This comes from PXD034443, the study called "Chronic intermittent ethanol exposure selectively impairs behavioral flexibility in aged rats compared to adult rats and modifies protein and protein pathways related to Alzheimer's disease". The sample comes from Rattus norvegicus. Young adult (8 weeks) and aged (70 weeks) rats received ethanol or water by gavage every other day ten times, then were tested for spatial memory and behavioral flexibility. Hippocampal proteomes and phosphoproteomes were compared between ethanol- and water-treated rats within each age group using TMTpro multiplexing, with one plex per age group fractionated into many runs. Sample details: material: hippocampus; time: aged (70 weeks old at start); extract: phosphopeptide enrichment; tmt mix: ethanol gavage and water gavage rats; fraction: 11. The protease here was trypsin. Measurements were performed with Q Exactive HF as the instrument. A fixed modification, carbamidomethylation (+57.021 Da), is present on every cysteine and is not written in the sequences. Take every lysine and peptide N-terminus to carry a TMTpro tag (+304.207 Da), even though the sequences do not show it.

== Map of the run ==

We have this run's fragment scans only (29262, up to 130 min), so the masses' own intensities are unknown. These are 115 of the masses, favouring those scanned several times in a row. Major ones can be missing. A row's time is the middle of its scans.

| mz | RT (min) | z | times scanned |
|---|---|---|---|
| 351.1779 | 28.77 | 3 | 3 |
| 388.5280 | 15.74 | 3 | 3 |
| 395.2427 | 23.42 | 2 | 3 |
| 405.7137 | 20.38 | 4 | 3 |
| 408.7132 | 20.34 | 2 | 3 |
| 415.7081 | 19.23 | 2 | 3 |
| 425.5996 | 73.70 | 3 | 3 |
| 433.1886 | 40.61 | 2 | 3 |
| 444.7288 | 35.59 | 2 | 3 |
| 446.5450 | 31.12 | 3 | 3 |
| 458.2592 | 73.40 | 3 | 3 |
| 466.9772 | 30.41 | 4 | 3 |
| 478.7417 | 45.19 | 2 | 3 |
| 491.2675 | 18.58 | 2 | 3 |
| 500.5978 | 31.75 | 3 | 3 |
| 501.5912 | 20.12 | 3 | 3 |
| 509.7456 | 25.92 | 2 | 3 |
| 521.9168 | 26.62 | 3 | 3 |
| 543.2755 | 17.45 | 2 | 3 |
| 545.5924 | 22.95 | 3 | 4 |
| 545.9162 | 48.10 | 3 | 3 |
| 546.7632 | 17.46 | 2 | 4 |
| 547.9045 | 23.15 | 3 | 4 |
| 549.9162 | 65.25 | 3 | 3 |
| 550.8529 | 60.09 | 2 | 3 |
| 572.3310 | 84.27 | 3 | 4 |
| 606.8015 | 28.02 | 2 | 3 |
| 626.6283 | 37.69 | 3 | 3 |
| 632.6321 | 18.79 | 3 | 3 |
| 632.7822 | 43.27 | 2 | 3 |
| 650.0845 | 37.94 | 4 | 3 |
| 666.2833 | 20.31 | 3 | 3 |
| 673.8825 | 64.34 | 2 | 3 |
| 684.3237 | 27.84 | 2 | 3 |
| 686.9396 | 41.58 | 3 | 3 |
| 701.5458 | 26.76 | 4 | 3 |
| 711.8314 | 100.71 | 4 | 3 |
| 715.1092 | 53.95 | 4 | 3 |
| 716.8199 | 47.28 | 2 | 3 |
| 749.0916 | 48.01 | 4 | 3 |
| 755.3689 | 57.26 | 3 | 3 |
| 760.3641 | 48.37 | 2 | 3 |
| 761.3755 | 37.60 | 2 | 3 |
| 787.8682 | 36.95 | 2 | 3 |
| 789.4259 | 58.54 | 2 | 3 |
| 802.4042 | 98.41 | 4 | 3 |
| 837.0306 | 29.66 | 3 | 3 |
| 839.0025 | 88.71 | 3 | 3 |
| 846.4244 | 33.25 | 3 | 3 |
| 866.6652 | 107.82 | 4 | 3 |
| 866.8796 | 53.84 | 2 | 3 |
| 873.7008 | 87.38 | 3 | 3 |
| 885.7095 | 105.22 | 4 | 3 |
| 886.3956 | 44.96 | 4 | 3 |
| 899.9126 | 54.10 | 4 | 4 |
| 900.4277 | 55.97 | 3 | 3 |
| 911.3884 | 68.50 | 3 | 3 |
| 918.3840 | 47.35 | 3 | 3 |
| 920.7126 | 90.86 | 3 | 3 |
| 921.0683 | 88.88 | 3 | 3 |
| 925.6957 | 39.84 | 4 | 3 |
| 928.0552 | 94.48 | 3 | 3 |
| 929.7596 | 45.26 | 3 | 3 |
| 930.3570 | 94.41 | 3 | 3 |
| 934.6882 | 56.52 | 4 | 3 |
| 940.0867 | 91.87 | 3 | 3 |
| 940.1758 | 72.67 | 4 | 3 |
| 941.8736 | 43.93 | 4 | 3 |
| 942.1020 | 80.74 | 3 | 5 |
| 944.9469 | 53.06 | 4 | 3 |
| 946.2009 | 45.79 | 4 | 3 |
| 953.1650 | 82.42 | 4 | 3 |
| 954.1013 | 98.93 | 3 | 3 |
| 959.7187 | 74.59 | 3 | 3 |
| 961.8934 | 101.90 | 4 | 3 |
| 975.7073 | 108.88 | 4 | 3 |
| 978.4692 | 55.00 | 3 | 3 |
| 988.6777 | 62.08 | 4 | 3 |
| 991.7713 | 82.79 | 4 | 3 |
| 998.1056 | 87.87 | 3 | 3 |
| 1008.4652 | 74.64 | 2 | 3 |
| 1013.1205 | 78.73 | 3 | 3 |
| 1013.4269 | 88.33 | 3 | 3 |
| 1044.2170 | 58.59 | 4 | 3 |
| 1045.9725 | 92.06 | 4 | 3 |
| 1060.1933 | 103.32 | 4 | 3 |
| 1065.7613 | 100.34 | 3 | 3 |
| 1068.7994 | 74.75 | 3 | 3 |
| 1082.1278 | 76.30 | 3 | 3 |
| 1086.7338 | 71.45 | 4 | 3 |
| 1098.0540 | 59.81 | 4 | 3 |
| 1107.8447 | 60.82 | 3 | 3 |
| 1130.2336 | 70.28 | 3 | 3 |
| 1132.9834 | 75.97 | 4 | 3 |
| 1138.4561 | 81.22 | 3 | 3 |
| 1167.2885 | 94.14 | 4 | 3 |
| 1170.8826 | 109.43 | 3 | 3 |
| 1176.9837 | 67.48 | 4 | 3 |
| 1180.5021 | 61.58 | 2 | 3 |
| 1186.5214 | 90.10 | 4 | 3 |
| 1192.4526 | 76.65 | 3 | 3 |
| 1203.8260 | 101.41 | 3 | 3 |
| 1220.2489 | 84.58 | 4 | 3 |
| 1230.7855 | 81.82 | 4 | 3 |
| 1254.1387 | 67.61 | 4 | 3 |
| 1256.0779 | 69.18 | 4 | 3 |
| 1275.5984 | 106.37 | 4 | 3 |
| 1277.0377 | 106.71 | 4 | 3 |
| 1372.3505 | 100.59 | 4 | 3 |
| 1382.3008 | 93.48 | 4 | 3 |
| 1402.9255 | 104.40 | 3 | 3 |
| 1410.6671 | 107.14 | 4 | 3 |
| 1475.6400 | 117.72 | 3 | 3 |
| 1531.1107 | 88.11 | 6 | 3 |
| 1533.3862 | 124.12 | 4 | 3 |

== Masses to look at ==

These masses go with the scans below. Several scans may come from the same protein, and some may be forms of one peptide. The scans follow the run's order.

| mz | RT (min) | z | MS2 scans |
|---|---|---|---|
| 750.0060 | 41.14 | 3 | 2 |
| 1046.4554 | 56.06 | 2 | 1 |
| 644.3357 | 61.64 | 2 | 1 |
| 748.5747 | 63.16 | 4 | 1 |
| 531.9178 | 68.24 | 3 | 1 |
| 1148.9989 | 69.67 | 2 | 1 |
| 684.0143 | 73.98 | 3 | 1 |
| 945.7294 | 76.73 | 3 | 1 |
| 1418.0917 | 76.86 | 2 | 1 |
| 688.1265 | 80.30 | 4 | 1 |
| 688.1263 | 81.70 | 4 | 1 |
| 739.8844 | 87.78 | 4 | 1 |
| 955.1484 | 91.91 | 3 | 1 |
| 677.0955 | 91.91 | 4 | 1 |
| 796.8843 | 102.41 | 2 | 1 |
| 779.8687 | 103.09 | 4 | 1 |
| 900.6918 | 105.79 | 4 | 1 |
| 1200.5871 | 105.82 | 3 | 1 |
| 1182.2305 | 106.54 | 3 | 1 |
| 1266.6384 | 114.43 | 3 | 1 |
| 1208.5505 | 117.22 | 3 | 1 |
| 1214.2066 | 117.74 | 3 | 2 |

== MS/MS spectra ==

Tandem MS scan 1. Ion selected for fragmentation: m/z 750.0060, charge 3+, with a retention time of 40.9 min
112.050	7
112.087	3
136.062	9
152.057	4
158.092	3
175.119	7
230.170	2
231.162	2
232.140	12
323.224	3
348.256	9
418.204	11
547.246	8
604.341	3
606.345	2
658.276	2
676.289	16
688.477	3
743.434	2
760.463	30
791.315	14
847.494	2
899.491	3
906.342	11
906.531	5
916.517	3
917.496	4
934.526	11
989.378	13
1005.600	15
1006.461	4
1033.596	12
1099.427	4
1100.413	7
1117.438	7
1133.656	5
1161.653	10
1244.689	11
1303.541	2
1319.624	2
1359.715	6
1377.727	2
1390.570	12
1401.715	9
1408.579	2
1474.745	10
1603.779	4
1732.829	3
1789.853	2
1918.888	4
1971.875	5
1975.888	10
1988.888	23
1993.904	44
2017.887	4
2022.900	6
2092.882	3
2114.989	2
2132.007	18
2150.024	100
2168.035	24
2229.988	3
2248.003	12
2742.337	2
Top candidate: RIADSSVQT[Phospho]DDEEGEGR
How sure: high, 99%
Source protein: Protein bassoon (Bsn, O88778)
What each peak is: imm R-NH3 (112.087), y1-NH3 (158.092), y1 (175.119), b1^2 (231.162), y2 (232.140), b3^2 (323.224), y4 (418.204), y5 (547.246), y6-H2O (658.276), y6 (676.289), b4-NH3 (743.434), b4 (760.463), y7 (791.315), b5 (847.494), y8 (906.342), a6 (906.531), b6-H2O (916.517), b6-NH3 (917.496), b6 (934.526), y9-H3PO4 (989.378), a7 (1005.600), b7 (1033.596), y10-H3PO4 (1117.438), a8 (1133.656), b8 (1161.653), b9-H3PO4 (1244.689), y12-H3PO4 (1303.541), b10-H3PO4 (1359.715), y13-H3PO4 (1390.570), b11-H3PO4 (1474.745), b12-H3PO4 (1603.779), b13-H3PO4 (1732.829), b14-H3PO4 (1789.853), b15-H3PO4 (1918.888), precursor (2248.003)

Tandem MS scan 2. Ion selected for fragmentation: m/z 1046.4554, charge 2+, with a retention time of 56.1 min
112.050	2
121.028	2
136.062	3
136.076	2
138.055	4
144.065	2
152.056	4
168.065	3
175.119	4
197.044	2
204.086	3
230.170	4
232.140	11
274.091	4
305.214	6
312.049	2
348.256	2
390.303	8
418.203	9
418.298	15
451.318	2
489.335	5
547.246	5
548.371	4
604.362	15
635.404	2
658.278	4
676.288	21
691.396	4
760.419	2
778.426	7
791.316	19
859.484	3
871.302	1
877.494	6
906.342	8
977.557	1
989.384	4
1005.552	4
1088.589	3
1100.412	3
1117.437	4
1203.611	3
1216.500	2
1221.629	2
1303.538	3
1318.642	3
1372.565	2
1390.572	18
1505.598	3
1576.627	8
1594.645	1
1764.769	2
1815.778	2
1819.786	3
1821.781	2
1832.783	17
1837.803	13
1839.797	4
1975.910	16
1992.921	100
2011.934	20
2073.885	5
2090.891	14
Relative to scan 1, this peptide measures about 156.10 Da lighter. Shared peaks include that scan's y1, y2, y4, y5, y6, y7 and y8. Shifted by that mass: scan 1's b4 to 604.362 (b3 here), b5 to 691.396 (b4 here), b6 to 778.426 (b5 here), b7 to 877.494 (b6 here), b8 to 1005.552 (b7 here).
Top candidate: IADSSVQT[Phospho]DDEEGEGR
How sure: high, 99%
Source protein: Protein bassoon (Bsn, O88778)
What each peak is: y1 (175.119), y2 (232.140), intact tag (305.214), a1 (390.303), y4 (418.203), b1 (418.298), b2 (489.335), y5 (547.246), b3 (604.362), y6-H2O (658.278), y6 (676.288), b4 (691.396), b5-H2O (760.419), b5 (778.426), y7 (791.316), b6-H2O (859.484), b6 (877.494), y8 (906.342), a7 (977.557), y9-H3PO4 (989.384), b7 (1005.552), b8-H3PO4 (1088.589), y10-H3PO4 (1117.437), b9-H3PO4 (1203.611), y11-H3PO4 (1216.500), y12-H3PO4 (1303.538), b10-H3PO4 (1318.642), y13-H3PO4 (1390.572), y14-H3PO4 (1505.598), y15-H3PO4 (1576.627)

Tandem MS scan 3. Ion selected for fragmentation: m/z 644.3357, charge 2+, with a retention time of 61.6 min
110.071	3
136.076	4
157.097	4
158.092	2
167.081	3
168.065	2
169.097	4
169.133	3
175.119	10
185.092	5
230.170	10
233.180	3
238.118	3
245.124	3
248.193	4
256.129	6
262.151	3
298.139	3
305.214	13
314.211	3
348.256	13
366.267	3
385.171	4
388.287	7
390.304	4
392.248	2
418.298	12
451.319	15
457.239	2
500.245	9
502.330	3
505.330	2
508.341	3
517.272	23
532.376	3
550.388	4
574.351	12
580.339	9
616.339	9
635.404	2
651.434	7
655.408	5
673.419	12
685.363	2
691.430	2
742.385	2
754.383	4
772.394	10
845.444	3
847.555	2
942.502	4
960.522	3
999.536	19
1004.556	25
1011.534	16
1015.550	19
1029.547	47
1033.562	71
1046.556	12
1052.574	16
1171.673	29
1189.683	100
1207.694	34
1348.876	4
Top candidate: ISS[Phospho]VPGTSR
How sure: high, 98%
Source protein: Protein bassoon (Bsn, O88778)
What each peak is: y1-NH3 (158.092), y1 (175.119), y2-NH3 (245.124), y2 (262.151), intact tag (305.214), a1 (390.304), b1 (418.298), y5-NH3 (500.245), b2 (505.330), y5 (517.272), b3-H3PO4 (574.351), y6 (616.339), b4-H3PO4 (673.419), y7-H3PO4 (685.363), y8-H3PO4 (772.394)

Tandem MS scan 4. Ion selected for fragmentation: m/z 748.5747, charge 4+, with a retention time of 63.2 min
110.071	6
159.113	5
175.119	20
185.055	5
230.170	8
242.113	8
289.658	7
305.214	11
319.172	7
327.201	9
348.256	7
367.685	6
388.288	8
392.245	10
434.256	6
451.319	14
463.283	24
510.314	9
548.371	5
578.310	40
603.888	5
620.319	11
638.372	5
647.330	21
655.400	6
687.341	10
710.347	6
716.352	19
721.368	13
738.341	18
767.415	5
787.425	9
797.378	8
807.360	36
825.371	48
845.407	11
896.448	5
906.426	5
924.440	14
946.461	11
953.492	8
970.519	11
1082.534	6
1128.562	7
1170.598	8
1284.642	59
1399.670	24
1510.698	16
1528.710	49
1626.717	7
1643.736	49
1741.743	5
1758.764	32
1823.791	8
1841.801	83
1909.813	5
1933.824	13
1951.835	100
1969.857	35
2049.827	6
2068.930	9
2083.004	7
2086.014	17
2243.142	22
Top candidate: SADCSVQT[Phospho]DDEDNAEWEQPVRR
How sure: high, 99%
Source protein: Protein bassoon (Bsn, O88778)
What each peak is: y1 (175.119), intact tag (305.214), b1 (392.245), b2 (463.283), y4-NH3 (510.314), b3 (578.310), y5-NH3 (638.372), y5 (655.400), a4 (710.347), b4 (738.341), y6-NH3 (767.415), a5 (797.378), b5-H2O (807.360), b5 (825.371), a6 (896.448), b6-H2O (906.426), b6 (924.440), y7-NH3 (953.492), y7 (970.519), y8-NH3 (1082.534), y9 (1170.598), y10 (1284.642), y11 (1399.670), y12-H2O (1510.698), y12 (1528.710), y13-NH3 (1626.717), y13 (1643.736), y14-NH3 (1741.743), y14 (1758.764), y15-H3PO4 (1841.801), y16-H3PO4 (1969.857), y16-H2O (2049.827), y17-H3PO4 (2068.930)

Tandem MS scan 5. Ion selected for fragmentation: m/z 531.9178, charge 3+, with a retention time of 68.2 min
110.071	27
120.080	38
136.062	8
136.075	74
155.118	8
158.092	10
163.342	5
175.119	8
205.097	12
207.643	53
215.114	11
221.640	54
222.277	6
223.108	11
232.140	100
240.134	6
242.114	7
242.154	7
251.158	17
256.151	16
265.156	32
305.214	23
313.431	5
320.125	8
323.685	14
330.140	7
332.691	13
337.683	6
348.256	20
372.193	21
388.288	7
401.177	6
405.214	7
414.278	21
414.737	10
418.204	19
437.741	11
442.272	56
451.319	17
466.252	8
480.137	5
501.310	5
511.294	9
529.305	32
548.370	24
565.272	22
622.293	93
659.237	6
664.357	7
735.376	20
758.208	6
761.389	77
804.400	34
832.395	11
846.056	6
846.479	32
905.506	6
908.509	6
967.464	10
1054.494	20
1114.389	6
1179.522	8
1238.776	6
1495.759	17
Top candidate: HSYS[Phospho]LGFADGR
How sure: high, 99%
Source protein: Protein bassoon (Bsn, O88778)
What each peak is: imm H (110.071), imm F (120.080), imm Y (136.075), y1-NH3 (158.092), y1 (175.119), int. GF (205.097), y2-NH3 (215.114), b1^2 (221.640), y2 (232.140), b2-H2O^2 (256.151), b2^2 (265.156), intact tag (305.214), y3-NH3 (330.140), b3-H2O^2 (337.683), y4-NH3 (401.177), a1 (414.278), y4 (418.204), b5-H3PO4^2 (437.741), b1 (442.272), b6-H3PO4^2 (466.252), a2 (501.310), b2-H2O (511.294), b2 (529.305), y5 (565.272), y6 (622.293), y7 (735.376), b4-H3PO4 (761.389), y8-H3PO4 (804.400), y9-H3PO4 (967.464), y10-H3PO4 (1054.494)

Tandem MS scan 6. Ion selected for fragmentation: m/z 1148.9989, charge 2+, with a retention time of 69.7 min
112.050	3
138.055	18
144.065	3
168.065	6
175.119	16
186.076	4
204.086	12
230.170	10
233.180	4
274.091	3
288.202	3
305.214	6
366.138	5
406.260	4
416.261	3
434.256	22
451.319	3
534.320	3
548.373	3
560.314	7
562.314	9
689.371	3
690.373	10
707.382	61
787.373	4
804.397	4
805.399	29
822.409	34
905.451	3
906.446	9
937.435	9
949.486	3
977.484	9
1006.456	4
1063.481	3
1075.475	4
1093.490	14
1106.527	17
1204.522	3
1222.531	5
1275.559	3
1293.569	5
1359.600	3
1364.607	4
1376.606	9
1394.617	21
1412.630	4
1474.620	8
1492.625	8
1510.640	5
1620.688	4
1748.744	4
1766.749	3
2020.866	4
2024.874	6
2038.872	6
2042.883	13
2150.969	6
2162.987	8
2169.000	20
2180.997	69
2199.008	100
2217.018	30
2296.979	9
Top candidate: EQQDTAESS[Phospho]DDFGSQLR
How sure: fairly high, 95%
Source protein: Protein bassoon (Bsn, O88778)
What each peak is: y1 (175.119), y2 (288.202), intact tag (305.214), a1 (406.260), y3 (416.261), b1 (434.256), a2 (534.320), y5 (560.314), b2 (562.314), y6-H2O (689.371), b3 (690.373), y6 (707.382), y7-H2O (804.397), b4 (805.399), y7 (822.409), b5 (906.446), y8 (937.435), a6 (949.486), b6 (977.484), y9-H3PO4 (1006.456), y10-H3PO4 (1093.490), b7 (1106.527), y11-H3PO4 (1222.531), y12-H3PO4 (1293.569), y13-H3PO4 (1394.617), b11-H3PO4 (1492.625), precursor (2296.979)

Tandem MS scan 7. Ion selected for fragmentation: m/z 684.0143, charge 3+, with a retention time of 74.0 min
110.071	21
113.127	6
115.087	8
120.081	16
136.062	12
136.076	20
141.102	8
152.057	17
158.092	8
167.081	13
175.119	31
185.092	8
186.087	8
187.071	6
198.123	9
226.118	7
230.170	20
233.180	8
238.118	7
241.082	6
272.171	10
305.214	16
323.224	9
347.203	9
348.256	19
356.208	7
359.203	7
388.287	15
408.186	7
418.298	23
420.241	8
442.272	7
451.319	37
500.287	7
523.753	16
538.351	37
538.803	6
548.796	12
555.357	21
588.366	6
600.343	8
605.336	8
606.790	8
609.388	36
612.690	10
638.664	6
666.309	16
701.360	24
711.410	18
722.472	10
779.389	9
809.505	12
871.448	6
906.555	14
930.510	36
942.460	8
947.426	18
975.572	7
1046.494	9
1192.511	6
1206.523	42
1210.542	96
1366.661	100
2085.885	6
Top candidate: LHSS[Phospho]PAS[Phospho]PSLASK
How sure: medium, 65%
Competing matches: LHS[Phospho]SPAS[Phospho]PSLASK - very low, 30%
The doubt is over which residue is modified.
Source protein: Protein bassoon (Bsn, O88778)
What each peak is (best match): imm H (110.071), intact tag (305.214), b4-H3PO4^2 (356.208), b1 (418.298), y1 (451.319), b7-H3PO4^2 (523.753), y2 (538.351), b2 (555.357), y3 (609.388), b4-H3PO4 (711.410), y4 (722.472), y5 (809.505), y6 (906.555), y7-H3PO4 (975.572), b7-H3PO4 (1046.494)

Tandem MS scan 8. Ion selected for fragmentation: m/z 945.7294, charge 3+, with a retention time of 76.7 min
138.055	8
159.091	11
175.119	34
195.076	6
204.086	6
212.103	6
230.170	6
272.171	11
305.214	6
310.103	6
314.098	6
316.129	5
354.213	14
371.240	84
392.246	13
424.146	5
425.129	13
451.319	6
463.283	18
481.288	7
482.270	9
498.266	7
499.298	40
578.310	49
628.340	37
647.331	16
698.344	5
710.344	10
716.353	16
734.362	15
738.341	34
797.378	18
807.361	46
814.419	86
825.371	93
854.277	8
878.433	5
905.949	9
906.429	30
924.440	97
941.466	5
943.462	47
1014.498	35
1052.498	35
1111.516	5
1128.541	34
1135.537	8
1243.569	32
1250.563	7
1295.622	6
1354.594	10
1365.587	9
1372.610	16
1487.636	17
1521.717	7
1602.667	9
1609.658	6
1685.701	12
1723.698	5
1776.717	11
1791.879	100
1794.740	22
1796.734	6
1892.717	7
Relative to scan 4, this peptide measures about 156.10 Da lighter. Shared peaks include scan 4's b1, b2, b3, b4, b5, b6 and y1. Moved by the same mass: that scan's y5 to 499.298 (y4 here), y7 to 814.419 (y6 here), y9 to 1014.498 (y8 here), y10 to 1128.541 (y9 here), y11 to 1243.569 (y10 here).
Top candidate: SADCSVQT[Phospho]DDEDNAEWEQPVR
How sure: high, 99%
Source protein: Protein bassoon (Bsn, O88778)
What each peak is: imm W (159.091), y1 (175.119), intact tag (305.214), int. EW (316.129), y3-NH3 (354.213), y3 (371.240), b1 (392.246), b2 (463.283), y4-H2O (481.288), y4-NH3 (482.270), y4 (499.298), b3 (578.310), y5 (628.340), a4 (710.344), b4 (738.341), a5 (797.378), b5-H2O (807.361), y6 (814.419), b5 (825.371), b6-H2O (906.429), b6 (924.440), y7 (943.462), y8 (1014.498), b7 (1052.498), y9-NH3 (1111.516), y9 (1128.541), b8-H3PO4 (1135.537), y10 (1243.569), b9-H3PO4 (1250.563), y11-H2O (1354.594), b10-H3PO4 (1365.587), y11 (1372.610), y12 (1487.636), y13 (1602.667), b12-H3PO4 (1609.658), y14-H3PO4 (1685.701), b13-H3PO4 (1723.698), b14-H3PO4 (1794.740), b14 (1892.717)

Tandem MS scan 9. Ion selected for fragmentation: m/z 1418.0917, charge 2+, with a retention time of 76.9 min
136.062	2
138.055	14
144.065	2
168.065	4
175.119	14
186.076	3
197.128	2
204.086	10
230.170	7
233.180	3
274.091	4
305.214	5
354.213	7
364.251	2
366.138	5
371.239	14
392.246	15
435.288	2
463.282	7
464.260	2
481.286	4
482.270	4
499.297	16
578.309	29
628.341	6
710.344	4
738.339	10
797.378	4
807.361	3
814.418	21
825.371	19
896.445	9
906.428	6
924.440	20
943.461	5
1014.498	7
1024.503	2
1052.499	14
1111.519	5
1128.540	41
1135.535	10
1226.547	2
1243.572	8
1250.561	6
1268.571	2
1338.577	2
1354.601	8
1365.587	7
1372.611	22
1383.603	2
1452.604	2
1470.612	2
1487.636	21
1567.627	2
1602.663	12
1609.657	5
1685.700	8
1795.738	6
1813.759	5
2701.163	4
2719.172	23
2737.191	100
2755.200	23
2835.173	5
The same neutral mass as scan 8, in a different charge state and at about the same time. The peaks in common include scan 8's y6, y7, y8, y9, y10, y11, y12 and y13.
Top candidate: SADCSVQT[Phospho]DDEDNAEWEQPVR
How sure: high, 99%
Source protein: Protein bassoon (Bsn, O88778)
What each peak is: y1 (175.119), int. PV (197.128), intact tag (305.214), y3-NH3 (354.213), a1 (364.251), y3 (371.239), b1 (392.246), a2 (435.288), b2 (463.282), y4-H2O (481.286), y4-NH3 (482.270), y4 (499.297), b3 (578.309), y5 (628.341), a4 (710.344), b4 (738.339), a5 (797.378), b5-H2O (807.361), y6 (814.418), b5 (825.371), a6 (896.445), b6-H2O (906.428), b6 (924.440), y7 (943.461), y8 (1014.498), a7 (1024.503), b7 (1052.499), y9-NH3 (1111.519), y9 (1128.540), b8-H3PO4 (1135.535), y10-NH3 (1226.547), y10 (1243.572), b9-H3PO4 (1250.561), y11-H2O (1354.601), b10-H3PO4 (1365.587), y11 (1372.611), y12-NH3 (1470.612), y12 (1487.636), y13 (1602.663), b12-H3PO4 (1609.657), y14-H3PO4 (1685.700), y15-H3PO4 (1813.759), precursor (2835.173)

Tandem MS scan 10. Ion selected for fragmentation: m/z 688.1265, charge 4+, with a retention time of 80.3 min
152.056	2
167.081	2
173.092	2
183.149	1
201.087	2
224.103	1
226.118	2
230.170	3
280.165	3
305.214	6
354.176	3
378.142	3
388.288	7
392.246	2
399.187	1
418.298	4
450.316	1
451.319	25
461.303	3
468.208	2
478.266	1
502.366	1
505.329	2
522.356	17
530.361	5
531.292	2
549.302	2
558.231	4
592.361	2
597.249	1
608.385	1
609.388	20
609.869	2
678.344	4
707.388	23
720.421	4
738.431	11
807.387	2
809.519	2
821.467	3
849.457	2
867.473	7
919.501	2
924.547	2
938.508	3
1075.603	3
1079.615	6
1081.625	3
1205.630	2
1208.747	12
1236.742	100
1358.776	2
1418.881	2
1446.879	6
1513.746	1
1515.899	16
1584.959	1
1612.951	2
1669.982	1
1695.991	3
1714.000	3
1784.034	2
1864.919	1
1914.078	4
Top candidate: SLSDPKPLS[Phospho]PTAEESAK
How sure: high, 98%
Source protein: Protein bassoon (Bsn, O88778)
What each peak is: int. TA (173.092), int. AE (201.087), intact tag (305.214), int. PLS[Phospho] (378.142), b1 (392.246), int. PTAE (399.187), y1 (451.319), int. PK-CO (502.366), b2 (505.329), y2 (522.356), int. PK (530.361), b3 (592.361), y3 (609.388), b6-H2O^2 (609.869), b4 (707.388), y4-H2O (720.421), y4 (738.431), y5-H2O (849.457), y5 (867.473), y12-H3PO4^2 (924.547), y6 (938.508), y9-H3PO4 (1205.630), a6 (1208.747), b6 (1236.742), a8 (1418.881), b8 (1446.879), y11 (1513.746), b9-H3PO4 (1515.899), b10-H3PO4 (1612.951), b11-H3PO4 (1714.000), b13-H3PO4 (1914.078)

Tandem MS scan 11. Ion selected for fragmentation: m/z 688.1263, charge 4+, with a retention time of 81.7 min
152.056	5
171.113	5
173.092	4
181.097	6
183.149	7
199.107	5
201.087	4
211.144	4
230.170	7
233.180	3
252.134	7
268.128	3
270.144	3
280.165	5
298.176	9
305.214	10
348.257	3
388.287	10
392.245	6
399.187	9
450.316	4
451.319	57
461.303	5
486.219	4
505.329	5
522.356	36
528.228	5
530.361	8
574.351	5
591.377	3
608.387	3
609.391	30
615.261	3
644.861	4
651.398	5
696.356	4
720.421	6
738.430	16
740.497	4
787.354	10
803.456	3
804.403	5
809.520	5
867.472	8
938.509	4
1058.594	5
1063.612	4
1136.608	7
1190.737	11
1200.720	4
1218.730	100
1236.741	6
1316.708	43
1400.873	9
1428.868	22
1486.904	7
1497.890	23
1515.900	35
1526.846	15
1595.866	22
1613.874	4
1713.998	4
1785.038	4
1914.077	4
Same precursor as scan 10. A modification may sit on another residue here, which would move the fragments between the two sites. Recurring here: scan 10's b1, b2, y1, y2, y3, y4, y5 and y6.
Top candidate: SLS[Phospho]DPKPLSPTAEESAK
How sure: high, 99%
Source protein: Protein bassoon (Bsn, O88778)
What each peak is: int. PT-CO (171.113), int. TA (173.092), int. PT-H2O (181.097), int. PL-CO (183.149), int. PT (199.107), int. AE (201.087), int. PL (211.144), int. PTA-H2O (252.134), int. PTA (270.144), int. PLS-H2O (280.165), int. PLS (298.176), intact tag (305.214), b1 (392.245), int. PTAE (399.187), y1 (451.319), b2 (505.329), y2 (522.356), int. PTAEE (528.228), int. PK (530.361), b3-H3PO4 (574.351), y3-H2O (591.377), y3 (609.391), int. PTAEES (615.261), y4-H2O (720.421), y4 (738.430), int. PKPL (740.497), b4 (787.354), y5 (867.472), y6 (938.509), y8 (1136.608), b6-H3PO4 (1218.730), b6 (1316.708), b8-H3PO4 (1428.868), b9-H3PO4 (1515.900), b8 (1526.846), b9-H2O (1595.866), b9 (1613.874), b11-H3PO4 (1713.998), b12-H3PO4 (1785.038), b13-H3PO4 (1914.077)

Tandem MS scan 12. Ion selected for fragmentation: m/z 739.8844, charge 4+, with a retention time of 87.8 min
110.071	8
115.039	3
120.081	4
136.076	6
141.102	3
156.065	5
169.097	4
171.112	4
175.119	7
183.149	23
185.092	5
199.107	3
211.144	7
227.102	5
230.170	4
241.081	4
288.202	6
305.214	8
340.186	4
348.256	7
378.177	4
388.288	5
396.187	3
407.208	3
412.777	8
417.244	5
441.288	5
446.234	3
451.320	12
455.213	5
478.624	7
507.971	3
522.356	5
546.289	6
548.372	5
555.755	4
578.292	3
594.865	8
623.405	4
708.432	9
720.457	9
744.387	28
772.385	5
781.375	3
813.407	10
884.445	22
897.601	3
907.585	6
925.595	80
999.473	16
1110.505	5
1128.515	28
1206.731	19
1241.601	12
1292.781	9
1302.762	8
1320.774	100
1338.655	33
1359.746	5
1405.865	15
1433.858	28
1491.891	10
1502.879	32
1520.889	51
Top candidate: SKTPPSNLSPIEDAS[Phospho]PTEELR
How sure: high, 99%
Source protein: Protein bassoon (Bsn, O88778)
What each peak is: int. TP-CO (171.112), y1 (175.119), int. PI-CO (183.149), int. PS (185.092), int. TP (199.107), int. PI (211.144), y2 (288.202), intact tag (305.214), int. PIE (340.186), int. PPSN (396.187), y7-H3PO4^2 (407.208), b2^2 (412.777), y3 (417.244), int. PIED (455.213), y4 (546.289), b6-H2O^2 (594.865), b8-H2O^2 (708.432), y6 (744.387), y7-H3PO4 (813.407), y8-H3PO4 (884.445), a3 (897.601), b3-H2O (907.585), b3 (925.595), y9-H3PO4 (999.473), y10-H3PO4 (1128.515), b6 (1206.731), y11-H3PO4 (1241.601), a7 (1292.781), b7-H2O (1302.762), b7 (1320.774), y12-H3PO4 (1338.655), a8 (1405.865), b8 (1433.858), b9-H2O (1502.879), b9 (1520.889)

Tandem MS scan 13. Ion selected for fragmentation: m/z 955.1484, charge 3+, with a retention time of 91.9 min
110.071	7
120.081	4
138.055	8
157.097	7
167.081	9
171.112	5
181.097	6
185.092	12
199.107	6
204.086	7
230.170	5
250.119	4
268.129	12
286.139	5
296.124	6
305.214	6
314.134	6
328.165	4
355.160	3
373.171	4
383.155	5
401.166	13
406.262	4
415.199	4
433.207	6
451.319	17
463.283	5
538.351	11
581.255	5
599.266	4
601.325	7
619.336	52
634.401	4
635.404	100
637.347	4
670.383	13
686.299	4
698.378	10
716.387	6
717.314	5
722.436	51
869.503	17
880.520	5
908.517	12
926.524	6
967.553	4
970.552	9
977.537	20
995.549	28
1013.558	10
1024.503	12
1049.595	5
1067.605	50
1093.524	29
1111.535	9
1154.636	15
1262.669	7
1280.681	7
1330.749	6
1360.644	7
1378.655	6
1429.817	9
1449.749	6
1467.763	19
Top candidate: TGSS[Phospho]PPLSPSTPSESPTFSPSK
How sure: fairly high, 85%
Competing matches: TGS[Phospho]SPPLSPSTPSESPTFSPSK - very low, 15%
The doubt is over which residue is modified.
Source protein: Protein bassoon (Bsn, O88778)
What each peak is (best match): imm F (120.081), int. SP-CO (157.097), int. SP-H2O (167.081), int. TP-CO (171.112), int. TP-H2O (181.097), int. SP (185.092), int. TP (199.107), int. PST-H2O (268.129), int. PST (286.139), int. PSE-H2O (296.124), intact tag (305.214), int. PSE (314.134), int. SPST (373.171), int. PSES (401.166), b1 (406.262), int. SPTF (433.207), y1 (451.319), b2 (463.283), y2 (538.351), int. PSTPSE (599.266), b4-H3PO4 (619.336), y3 (635.404), b5-H3PO4 (716.387), b4 (717.314), y4 (722.436), y5 (869.503), b7-H3PO4 (926.524), y6 (970.552), b8-H3PO4 (1013.558), b7 (1024.503), y7-H2O (1049.595), y7 (1067.605), b8-H2O (1093.524), b8 (1111.535), y8 (1154.636), b11-H2O (1378.655), y11-H2O (1449.749), y11 (1467.763)

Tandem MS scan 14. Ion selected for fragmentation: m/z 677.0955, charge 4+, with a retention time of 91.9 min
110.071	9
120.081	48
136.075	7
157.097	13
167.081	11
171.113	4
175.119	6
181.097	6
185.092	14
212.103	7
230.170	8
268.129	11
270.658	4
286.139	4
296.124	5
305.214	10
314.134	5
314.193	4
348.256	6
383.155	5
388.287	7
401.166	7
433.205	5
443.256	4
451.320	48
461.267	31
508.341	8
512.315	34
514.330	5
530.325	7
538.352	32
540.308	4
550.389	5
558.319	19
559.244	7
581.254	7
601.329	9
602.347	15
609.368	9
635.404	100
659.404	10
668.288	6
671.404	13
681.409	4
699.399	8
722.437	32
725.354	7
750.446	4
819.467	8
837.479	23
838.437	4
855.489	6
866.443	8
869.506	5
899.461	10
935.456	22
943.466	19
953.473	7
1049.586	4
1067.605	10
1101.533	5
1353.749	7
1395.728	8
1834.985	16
Against scan 13, the neutral mass is about 158.07 Da lighter. The peaks in common include scan 13's y1, y2, y3, y4, y5 and y7. Moved by the same mass: scan 13's b4 to 559.244 (b2 here), b8 to 953.473 (b6 here).
Top candidate: SS[Phospho]PPLSPSTPSESPTFSPSK
How sure: fairly high, 85%
Competing matches: S[Phospho]SPPLSPSTPSESPTFSPSK - very low, 10%
The doubt is over which residue is modified.
Source protein: Protein bassoon (Bsn, O88778)
What each peak is (best match): imm F (120.081), int. SP-CO (157.097), int. SP-H2O (167.081), int. SP (185.092), int. PST-H2O (268.129), int. PST (286.139), int. PSE-H2O (296.124), intact tag (305.214), int. PSE (314.134), int. PSES (401.166), int. SPTF (433.205), y1 (451.320), b2-H3PO4 (461.267), y2 (538.352), b3-H3PO4 (558.319), b2 (559.244), y3 (635.404), y4 (722.437), b6-H3PO4 (855.489), y5 (869.506), b6-H2O (935.456), b6 (953.473), y7-H2O (1049.586), y7 (1067.605)

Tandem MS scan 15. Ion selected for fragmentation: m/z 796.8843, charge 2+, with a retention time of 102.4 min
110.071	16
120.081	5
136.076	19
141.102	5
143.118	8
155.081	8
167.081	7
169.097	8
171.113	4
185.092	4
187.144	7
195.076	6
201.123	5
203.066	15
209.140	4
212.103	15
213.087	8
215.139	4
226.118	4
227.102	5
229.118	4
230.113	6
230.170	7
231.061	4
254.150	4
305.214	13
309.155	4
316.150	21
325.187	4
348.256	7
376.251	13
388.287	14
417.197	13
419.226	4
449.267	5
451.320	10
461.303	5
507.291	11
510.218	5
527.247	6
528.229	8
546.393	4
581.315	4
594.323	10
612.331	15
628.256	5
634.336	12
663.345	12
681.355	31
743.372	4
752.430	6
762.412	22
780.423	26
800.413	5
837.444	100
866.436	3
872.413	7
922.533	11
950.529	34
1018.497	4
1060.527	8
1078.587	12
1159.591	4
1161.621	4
Top candidate: AMSSVGIQTIS[Phospho]D
How sure: medium, 65%
Competing matches: AMSSVGIQT[Phospho]ISD - very low, 35%
The doubt is over which residue is modified.
Source protein: Protein bassoon (Bsn, O88778)
What each peak is (best match): int. GI-CO (143.118), int. GI (171.113), int. TI-CO (187.144), y2-H3PO4 (203.066), int. QT-H2O (212.103), int. TI (215.139), int. QT (230.113), intact tag (305.214), y3-H3PO4 (316.150), a1 (348.256), b1 (376.251), y4-H3PO4 (417.197), b2 (507.291), b3 (594.323), b4-H2O (663.345), b4 (681.355), a5 (752.430), b5-H2O (762.412), b5 (780.423), b6 (837.444), a7 (922.533), b7 (950.529), b8 (1078.587), b9-H2O (1161.621)

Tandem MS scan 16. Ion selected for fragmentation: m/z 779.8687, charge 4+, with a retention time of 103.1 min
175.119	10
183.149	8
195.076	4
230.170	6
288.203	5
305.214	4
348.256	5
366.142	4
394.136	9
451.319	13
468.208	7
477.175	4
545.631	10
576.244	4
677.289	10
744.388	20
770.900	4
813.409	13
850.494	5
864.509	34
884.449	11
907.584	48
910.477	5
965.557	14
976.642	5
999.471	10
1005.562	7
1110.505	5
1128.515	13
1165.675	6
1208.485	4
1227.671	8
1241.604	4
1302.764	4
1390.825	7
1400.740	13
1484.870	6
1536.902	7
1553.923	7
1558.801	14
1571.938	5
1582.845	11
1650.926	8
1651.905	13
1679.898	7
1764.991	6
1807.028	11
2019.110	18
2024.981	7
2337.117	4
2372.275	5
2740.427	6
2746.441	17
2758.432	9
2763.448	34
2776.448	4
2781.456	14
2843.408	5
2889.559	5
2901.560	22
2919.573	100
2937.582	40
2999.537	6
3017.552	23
Relative to scan 12, this peptide measures about 159.94 Da heavier. Recurring here: scan 12's y1, y2 and y6.
Top candidate: SKT[Phospho]PPSNLS[Phospho]PIEDAS[Phospho]PTEELR
How sure: medium, 70%
Competing matches: S[Phospho]KTPPSNLS[Phospho]PIEDAS[Phospho]PTEELR - very low, 25%
The doubt is over which residue is modified.
Source protein: Protein bassoon (Bsn, O88778)
What each peak is (best match): y1 (175.119), y2 (288.203), intact tag (305.214), y6 (744.388), y7-H3PO4 (813.409), y8-H3PO4 (884.449), b3-H3PO4 (907.584), y9-H3PO4 (999.471), b3 (1005.562), y10-H3PO4 (1128.515), y10-H2O (1208.485), y11-H3PO4 (1241.604), b7-H3PO4 (1302.764), b7 (1400.740), b9-H3PO4 (1582.845), b10-H3PO4 (1679.898)

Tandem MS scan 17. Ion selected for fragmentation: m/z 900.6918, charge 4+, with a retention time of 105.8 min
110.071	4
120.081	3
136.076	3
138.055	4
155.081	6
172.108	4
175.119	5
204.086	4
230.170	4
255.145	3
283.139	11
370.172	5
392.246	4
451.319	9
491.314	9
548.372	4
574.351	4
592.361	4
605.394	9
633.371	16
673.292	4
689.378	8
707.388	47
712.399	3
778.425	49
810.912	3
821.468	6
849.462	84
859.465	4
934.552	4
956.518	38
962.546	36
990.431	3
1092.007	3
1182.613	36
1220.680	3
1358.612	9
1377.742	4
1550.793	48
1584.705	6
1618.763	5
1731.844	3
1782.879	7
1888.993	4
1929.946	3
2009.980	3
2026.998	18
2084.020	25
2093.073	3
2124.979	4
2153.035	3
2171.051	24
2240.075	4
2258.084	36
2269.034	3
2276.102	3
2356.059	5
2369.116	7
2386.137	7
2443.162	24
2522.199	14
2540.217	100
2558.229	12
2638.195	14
Top candidate: SVTDAALPGQSSGPFYS[Phospho]PRDPEPPEPLTFR
How sure: high, 99%
Source protein: Protein bassoon (Bsn, O88778)
What each peak is: imm F (120.081), imm Y (136.076), int. PG (155.081), y1 (175.119), int. PGQ (283.139), int. PGQS (370.172), b1 (392.246), b2 (491.314), b3-H2O (574.351), b3 (592.361), y5 (633.371), b4-H2O (689.378), b4 (707.388), b5 (778.425), a6 (821.468), b6 (849.462), y7 (859.465), a7 (934.552), y8 (956.518), b7 (962.546), y10 (1182.613), y13 (1550.793), y15-H3PO4 (1782.879), y16-H3PO4 (1929.946), y17-H3PO4 (2026.998), y18-H3PO4 (2084.020), y17 (2124.979), y19-H3PO4 (2171.051), y20-H3PO4 (2258.084), y19 (2269.034), y20 (2356.059), y21-H3PO4 (2386.137), y22-H3PO4 (2443.162), y23-H3PO4 (2540.217), y23 (2638.195)

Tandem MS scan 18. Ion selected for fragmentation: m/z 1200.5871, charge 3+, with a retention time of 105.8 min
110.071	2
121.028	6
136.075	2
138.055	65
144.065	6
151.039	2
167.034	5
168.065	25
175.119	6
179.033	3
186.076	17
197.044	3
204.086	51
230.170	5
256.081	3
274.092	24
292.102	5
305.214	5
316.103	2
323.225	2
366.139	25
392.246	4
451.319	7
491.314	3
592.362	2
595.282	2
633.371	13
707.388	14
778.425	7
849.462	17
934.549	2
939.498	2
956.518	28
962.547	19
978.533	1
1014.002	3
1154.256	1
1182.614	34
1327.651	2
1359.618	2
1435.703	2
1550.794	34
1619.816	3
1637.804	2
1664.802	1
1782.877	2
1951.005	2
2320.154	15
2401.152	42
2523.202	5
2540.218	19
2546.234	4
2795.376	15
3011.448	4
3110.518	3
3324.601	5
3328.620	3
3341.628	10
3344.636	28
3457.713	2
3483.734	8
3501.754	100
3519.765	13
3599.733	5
The same neutral mass as scan 17, in a different charge state and at about the same time. The peaks in common include that scan's b5, b6, b7, y1, y5, y8, y10 and y13.
Top candidate: SVTDAALPGQSSGPFYS[Phospho]PRDPEPPEPLTFR
How sure: high, 98%
Source protein: Protein bassoon (Bsn, O88778)
What each peak is: imm Y (136.075), y1 (175.119), intact tag (305.214), b1 (392.246), b2 (491.314), b3 (592.362), int. PRDPE (595.282), y5 (633.371), b4 (707.388), b5 (778.425), b6 (849.462), a7 (934.549), y8-NH3 (939.498), y8 (956.518), b7 (962.547), y17-H3PO4^2 (1014.002), y10 (1182.614), y13 (1550.794), y14-H3PO4 (1619.816), y15-H3PO4 (1782.877), b20-H3PO4 (2320.154), y23-H3PO4 (2540.218), b22-H3PO4 (2546.234), y26-H3PO4 (2795.376), y28-H3PO4 (3011.448), y29-H3PO4 (3110.518), precursor (3599.733)

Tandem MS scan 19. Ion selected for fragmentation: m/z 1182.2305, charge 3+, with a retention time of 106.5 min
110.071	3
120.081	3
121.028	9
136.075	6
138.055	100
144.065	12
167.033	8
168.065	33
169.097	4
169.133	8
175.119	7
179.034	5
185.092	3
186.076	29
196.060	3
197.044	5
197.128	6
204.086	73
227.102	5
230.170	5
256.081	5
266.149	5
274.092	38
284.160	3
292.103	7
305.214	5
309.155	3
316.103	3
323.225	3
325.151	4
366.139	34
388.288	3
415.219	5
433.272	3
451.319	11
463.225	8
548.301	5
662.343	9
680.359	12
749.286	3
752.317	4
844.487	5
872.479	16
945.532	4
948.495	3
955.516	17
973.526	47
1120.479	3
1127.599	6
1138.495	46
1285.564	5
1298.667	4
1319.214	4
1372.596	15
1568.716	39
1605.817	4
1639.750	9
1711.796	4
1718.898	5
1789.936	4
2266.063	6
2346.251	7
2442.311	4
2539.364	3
Top candidate: QN[Deamidated]GGPLT[Phospho]PGTSPTQLAAPVSFPTSTSSDSSGGR
How sure: fairly high, 90%
Source protein: Protein bassoon (Bsn, O88778)
What each peak is: imm F (120.081), y1 (175.119), int. PVS-H2O (266.149), int. PVS (284.160), intact tag (305.214), b1 (433.272), y5 (463.225), b2 (548.301), b4 (662.343), y8 (752.317), a6 (844.487), b6 (872.479), b7-H3PO4 (955.516), y12-H2O (1120.479), y12 (1138.495), y13 (1285.564), y14 (1372.596), y16 (1568.716), y17 (1639.750)

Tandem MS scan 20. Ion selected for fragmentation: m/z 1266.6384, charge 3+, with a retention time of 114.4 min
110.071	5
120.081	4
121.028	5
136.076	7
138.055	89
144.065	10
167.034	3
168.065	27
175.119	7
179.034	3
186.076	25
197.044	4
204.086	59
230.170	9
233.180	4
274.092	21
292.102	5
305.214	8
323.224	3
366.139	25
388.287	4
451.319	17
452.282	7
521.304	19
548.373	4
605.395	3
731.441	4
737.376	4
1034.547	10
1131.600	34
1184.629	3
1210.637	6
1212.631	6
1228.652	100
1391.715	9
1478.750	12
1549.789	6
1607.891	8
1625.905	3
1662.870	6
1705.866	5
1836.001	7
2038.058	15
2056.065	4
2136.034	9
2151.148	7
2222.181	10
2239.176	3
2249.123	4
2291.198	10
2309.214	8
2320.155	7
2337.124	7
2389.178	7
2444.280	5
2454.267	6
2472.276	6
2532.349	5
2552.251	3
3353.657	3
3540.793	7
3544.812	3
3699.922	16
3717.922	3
Top candidate: FS[Phospho]PIEEAKDVESDLASYPPPTVSSSLTSR
How sure: high, 99%
Source protein: Protein bassoon (Bsn, O88778)
What each peak is: imm F (120.081), imm Y (136.076), y1 (175.119), intact tag (305.214), b1 (452.282), b2-H3PO4 (521.304), b4-H3PO4 (731.441), y7 (737.376), y10 (1034.547), y11 (1131.600), y12-H2O (1210.637), y12 (1228.652), y13 (1391.715), y14 (1478.750), y15 (1549.789), b9-H3PO4 (1607.891), y16 (1662.870), b9 (1705.866), b11-H3PO4 (1836.001), b13-H3PO4 (2038.058), b13 (2136.034), b14-H3PO4 (2151.148), b15-H3PO4 (2222.181), b14 (2249.123), b16-H3PO4 (2309.214), b15 (2320.155), b16-H2O (2389.178), b17-H3PO4 (2472.276), b17-H2O (2552.251)

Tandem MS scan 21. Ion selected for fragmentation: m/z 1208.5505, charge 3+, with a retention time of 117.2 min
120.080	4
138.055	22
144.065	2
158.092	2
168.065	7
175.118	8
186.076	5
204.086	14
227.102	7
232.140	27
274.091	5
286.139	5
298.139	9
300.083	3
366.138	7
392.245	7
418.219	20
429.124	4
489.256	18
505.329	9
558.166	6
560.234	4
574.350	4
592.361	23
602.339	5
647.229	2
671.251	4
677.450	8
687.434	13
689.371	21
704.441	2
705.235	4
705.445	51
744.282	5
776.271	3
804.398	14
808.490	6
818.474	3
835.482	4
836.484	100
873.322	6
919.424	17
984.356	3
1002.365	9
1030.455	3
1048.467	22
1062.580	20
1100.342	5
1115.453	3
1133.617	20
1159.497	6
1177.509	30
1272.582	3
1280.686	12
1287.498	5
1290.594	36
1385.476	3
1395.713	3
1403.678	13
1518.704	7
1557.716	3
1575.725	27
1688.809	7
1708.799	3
Top candidate: SLSIMPEAFDS[Phospho]DEELGDILEEDDSLAWGR
How sure: high, 99%
Source protein: a variant or close relative of Protein bassoon (Bsn, O88778)
What each peak is: imm F (120.080), y1-NH3 (158.092), y1 (175.118), int. PE (227.102), y2 (232.140), int. LGD (286.139), int. PEA (298.139), b1 (392.245), y3 (418.219), y4 (489.256), b2 (505.329), int. PEAFD (560.234), b3-H2O (574.350), b3 (592.361), y5 (602.339), a4 (677.450), b4-H2O (687.434), y6 (689.371), b4 (705.445), y7 (804.398), a5 (808.490), b5-H2O (818.474), b5 (836.484), y8 (919.424), y9-H2O (1030.455), y9 (1048.467), b7 (1062.580), b8 (1133.617), y10-H2O (1159.497), y10 (1177.509), y11-H2O (1272.582), b9 (1280.686), y11 (1290.594), b10 (1395.713), y12 (1403.678), y13 (1518.704), y14-H2O (1557.716), y14 (1575.725), y15 (1688.809), b13-H3PO4 (1708.799)

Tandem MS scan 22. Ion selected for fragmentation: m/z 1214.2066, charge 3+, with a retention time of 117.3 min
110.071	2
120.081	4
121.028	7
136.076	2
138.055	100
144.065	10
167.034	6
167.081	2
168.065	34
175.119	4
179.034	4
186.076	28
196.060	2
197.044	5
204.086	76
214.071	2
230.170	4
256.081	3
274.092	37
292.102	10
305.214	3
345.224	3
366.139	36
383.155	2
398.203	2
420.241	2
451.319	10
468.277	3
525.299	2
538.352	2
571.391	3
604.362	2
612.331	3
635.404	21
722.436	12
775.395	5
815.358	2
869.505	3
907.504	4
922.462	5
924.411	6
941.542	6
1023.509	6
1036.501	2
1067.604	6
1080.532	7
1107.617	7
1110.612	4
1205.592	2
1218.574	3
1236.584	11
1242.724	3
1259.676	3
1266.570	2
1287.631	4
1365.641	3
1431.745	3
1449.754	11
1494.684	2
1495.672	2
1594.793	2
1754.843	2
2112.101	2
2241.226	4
Compared with scan 13, this peptide measures about 777.17 Da heavier. The peaks in common include that scan's y1, y2, y3, y4, y5 and y7.
Top candidate: GYSYFTGSS[Phospho]PPLS[Phospho]PSTPSES[Phospho]PTFSPSK
How sure: medium, 65%
Competing matches: GYSYFTGSS[Phospho]PPLS[Phospho]PSTPS[Phospho]ESPTFSPSK - very low, 10%; GYSYFTGSS[Phospho]PPLS[Phospho]PST[Phospho]PSESPTFSPSK - very low, 5%
The doubt is over which residue is modified.
Source protein: Protein bassoon (Bsn, O88778), if the peptide is right
What each peak is (best match): imm F (120.081), imm Y (136.076), intact tag (305.214), y1 (451.319), b2 (525.299), y2 (538.352), b3 (612.331), y3 (635.404), y4 (722.436), b4 (775.395), y5 (869.505), b5 (922.462), b6 (1023.509), y7 (1067.604), b7 (1080.532), b9-H3PO4 (1236.584), y11-H3PO4 (1449.754)

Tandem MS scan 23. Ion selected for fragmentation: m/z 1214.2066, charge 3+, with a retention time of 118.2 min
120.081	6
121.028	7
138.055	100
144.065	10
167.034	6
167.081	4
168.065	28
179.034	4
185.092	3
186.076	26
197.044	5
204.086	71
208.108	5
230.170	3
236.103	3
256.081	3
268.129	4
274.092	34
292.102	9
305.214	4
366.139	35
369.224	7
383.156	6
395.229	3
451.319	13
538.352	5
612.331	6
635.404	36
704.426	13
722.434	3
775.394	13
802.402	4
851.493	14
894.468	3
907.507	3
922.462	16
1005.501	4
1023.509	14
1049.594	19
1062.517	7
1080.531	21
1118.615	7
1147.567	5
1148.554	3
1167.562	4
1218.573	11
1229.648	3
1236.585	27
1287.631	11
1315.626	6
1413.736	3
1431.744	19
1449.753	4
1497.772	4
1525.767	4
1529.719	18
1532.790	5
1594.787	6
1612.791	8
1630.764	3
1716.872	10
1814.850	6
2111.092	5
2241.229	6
Top candidate: GYSYFTGSS[Phospho]PPLSPSTPSES[Phospho]PTFS[Phospho]PSK
How sure: low, 40%
Competing matches: GYSYFTGSS[Phospho]PPLSPST[Phospho]PSESPTFS[Phospho]PSK - very low, 30%; GYSYFTGSS[Phospho]PPLSPSTPS[Phospho]ESPTFS[Phospho]PSK - very low, 10%; GYSYFTGSS[Phospho]PPLS[Phospho]PSTPSESPTFS[Phospho]PSK - very low, 5%
The doubt is over which residue is modified.
Source protein: Protein bassoon (Bsn, O88778)
What each peak is (best match): imm F (120.081), intact tag (305.214), int. PPLS (395.229), y1 (451.319), y2 (538.352), b3 (612.331), y3 (635.404), y4-H3PO4 (704.426), b4 (775.394), y4 (802.402), y5-H3PO4 (851.493), a5 (894.468), b5 (922.462), b6-H2O (1005.501), b6 (1023.509), y7-H3PO4 (1049.594), b7-H2O (1062.517), b7 (1080.531), y7 (1147.567), b8 (1167.562), b9-H3PO4 (1236.585), y11-H3PO4 (1529.719), y12-H3PO4 (1630.764), y14-H3PO4 (1814.850)

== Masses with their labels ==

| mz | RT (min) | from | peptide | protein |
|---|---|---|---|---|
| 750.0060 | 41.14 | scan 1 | RIADSSVQT[Phospho]DDEEGEGR | Bsn |
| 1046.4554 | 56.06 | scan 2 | IADSSVQT[Phospho]DDEEGEGR | Bsn |
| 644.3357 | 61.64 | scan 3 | ISS[Phospho]VPGTSR | Bsn |
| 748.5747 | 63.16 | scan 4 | SADCSVQT[Phospho]DDEDNAEWEQPVRR | Bsn |
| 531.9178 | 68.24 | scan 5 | HSYS[Phospho]LGFADGR | Bsn |
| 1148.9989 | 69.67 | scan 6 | EQQDTAESS[Phospho]DDFGSQLR | Bsn |
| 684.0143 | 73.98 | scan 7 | LHSS[Phospho]PAS[Phospho]PSLASK (site uncertain) | Bsn |
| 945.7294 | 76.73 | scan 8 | SADCSVQT[Phospho]DDEDNAEWEQPVR | Bsn |
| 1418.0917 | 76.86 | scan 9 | SADCSVQT[Phospho]DDEDNAEWEQPVR | Bsn |
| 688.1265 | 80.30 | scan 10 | SLSDPKPLS[Phospho]PTAEESAK | Bsn |
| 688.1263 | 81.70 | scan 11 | SLS[Phospho]DPKPLSPTAEESAK | Bsn |
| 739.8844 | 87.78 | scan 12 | SKTPPSNLSPIEDAS[Phospho]PTEELR | Bsn |
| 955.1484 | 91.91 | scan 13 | TGSS[Phospho]PPLSPSTPSESPTFSPSK (site uncertain) | Bsn |
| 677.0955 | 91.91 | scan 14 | SS[Phospho]PPLSPSTPSESPTFSPSK (site uncertain) | Bsn |
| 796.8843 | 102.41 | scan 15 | AMSSVGIQTIS[Phospho]D (site uncertain) | Bsn |
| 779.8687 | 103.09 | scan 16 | SKT[Phospho]PPSNLS[Phospho]PIEDAS[Phospho]PTEELR (site uncertain) | Bsn |
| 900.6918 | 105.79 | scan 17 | SVTDAALPGQSSGPFYS[Phospho]PRDPEPPEPLTFR | Bsn |
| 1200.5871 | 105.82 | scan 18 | SVTDAALPGQSSGPFYS[Phospho]PRDPEPPEPLTFR | Bsn |
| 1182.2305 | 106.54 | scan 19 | QN[Deamidated]GGPLT[Phospho]PGTSPTQLAAPVSFPTSTSSDSSGGR | Bsn |
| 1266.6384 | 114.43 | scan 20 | FS[Phospho]PIEEAKDVESDLASYPPPTVSSSLTSR | Bsn |
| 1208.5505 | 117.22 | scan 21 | SLSIMPEAFDS[Phospho]DEELGDILEEDDSLAWGR | a variant or close relative of Bsn |
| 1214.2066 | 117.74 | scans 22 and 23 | GYSYFTGSS[Phospho]PPLS[Phospho]PSTPSES[Phospho]PTFSPSK (uncertain) | Bsn, if the peptide is right |

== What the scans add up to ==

- Scans 1, 2, 3, 4, 5, 6, 7, 8, 9, 10, 11, 12, 13, 14, 15, 16, 17, 18, 19, 20, 21 and 23: 18 peptides of Protein bassoon (Bsn, O88778) or of its close relatives. Scan 22 may belong here too.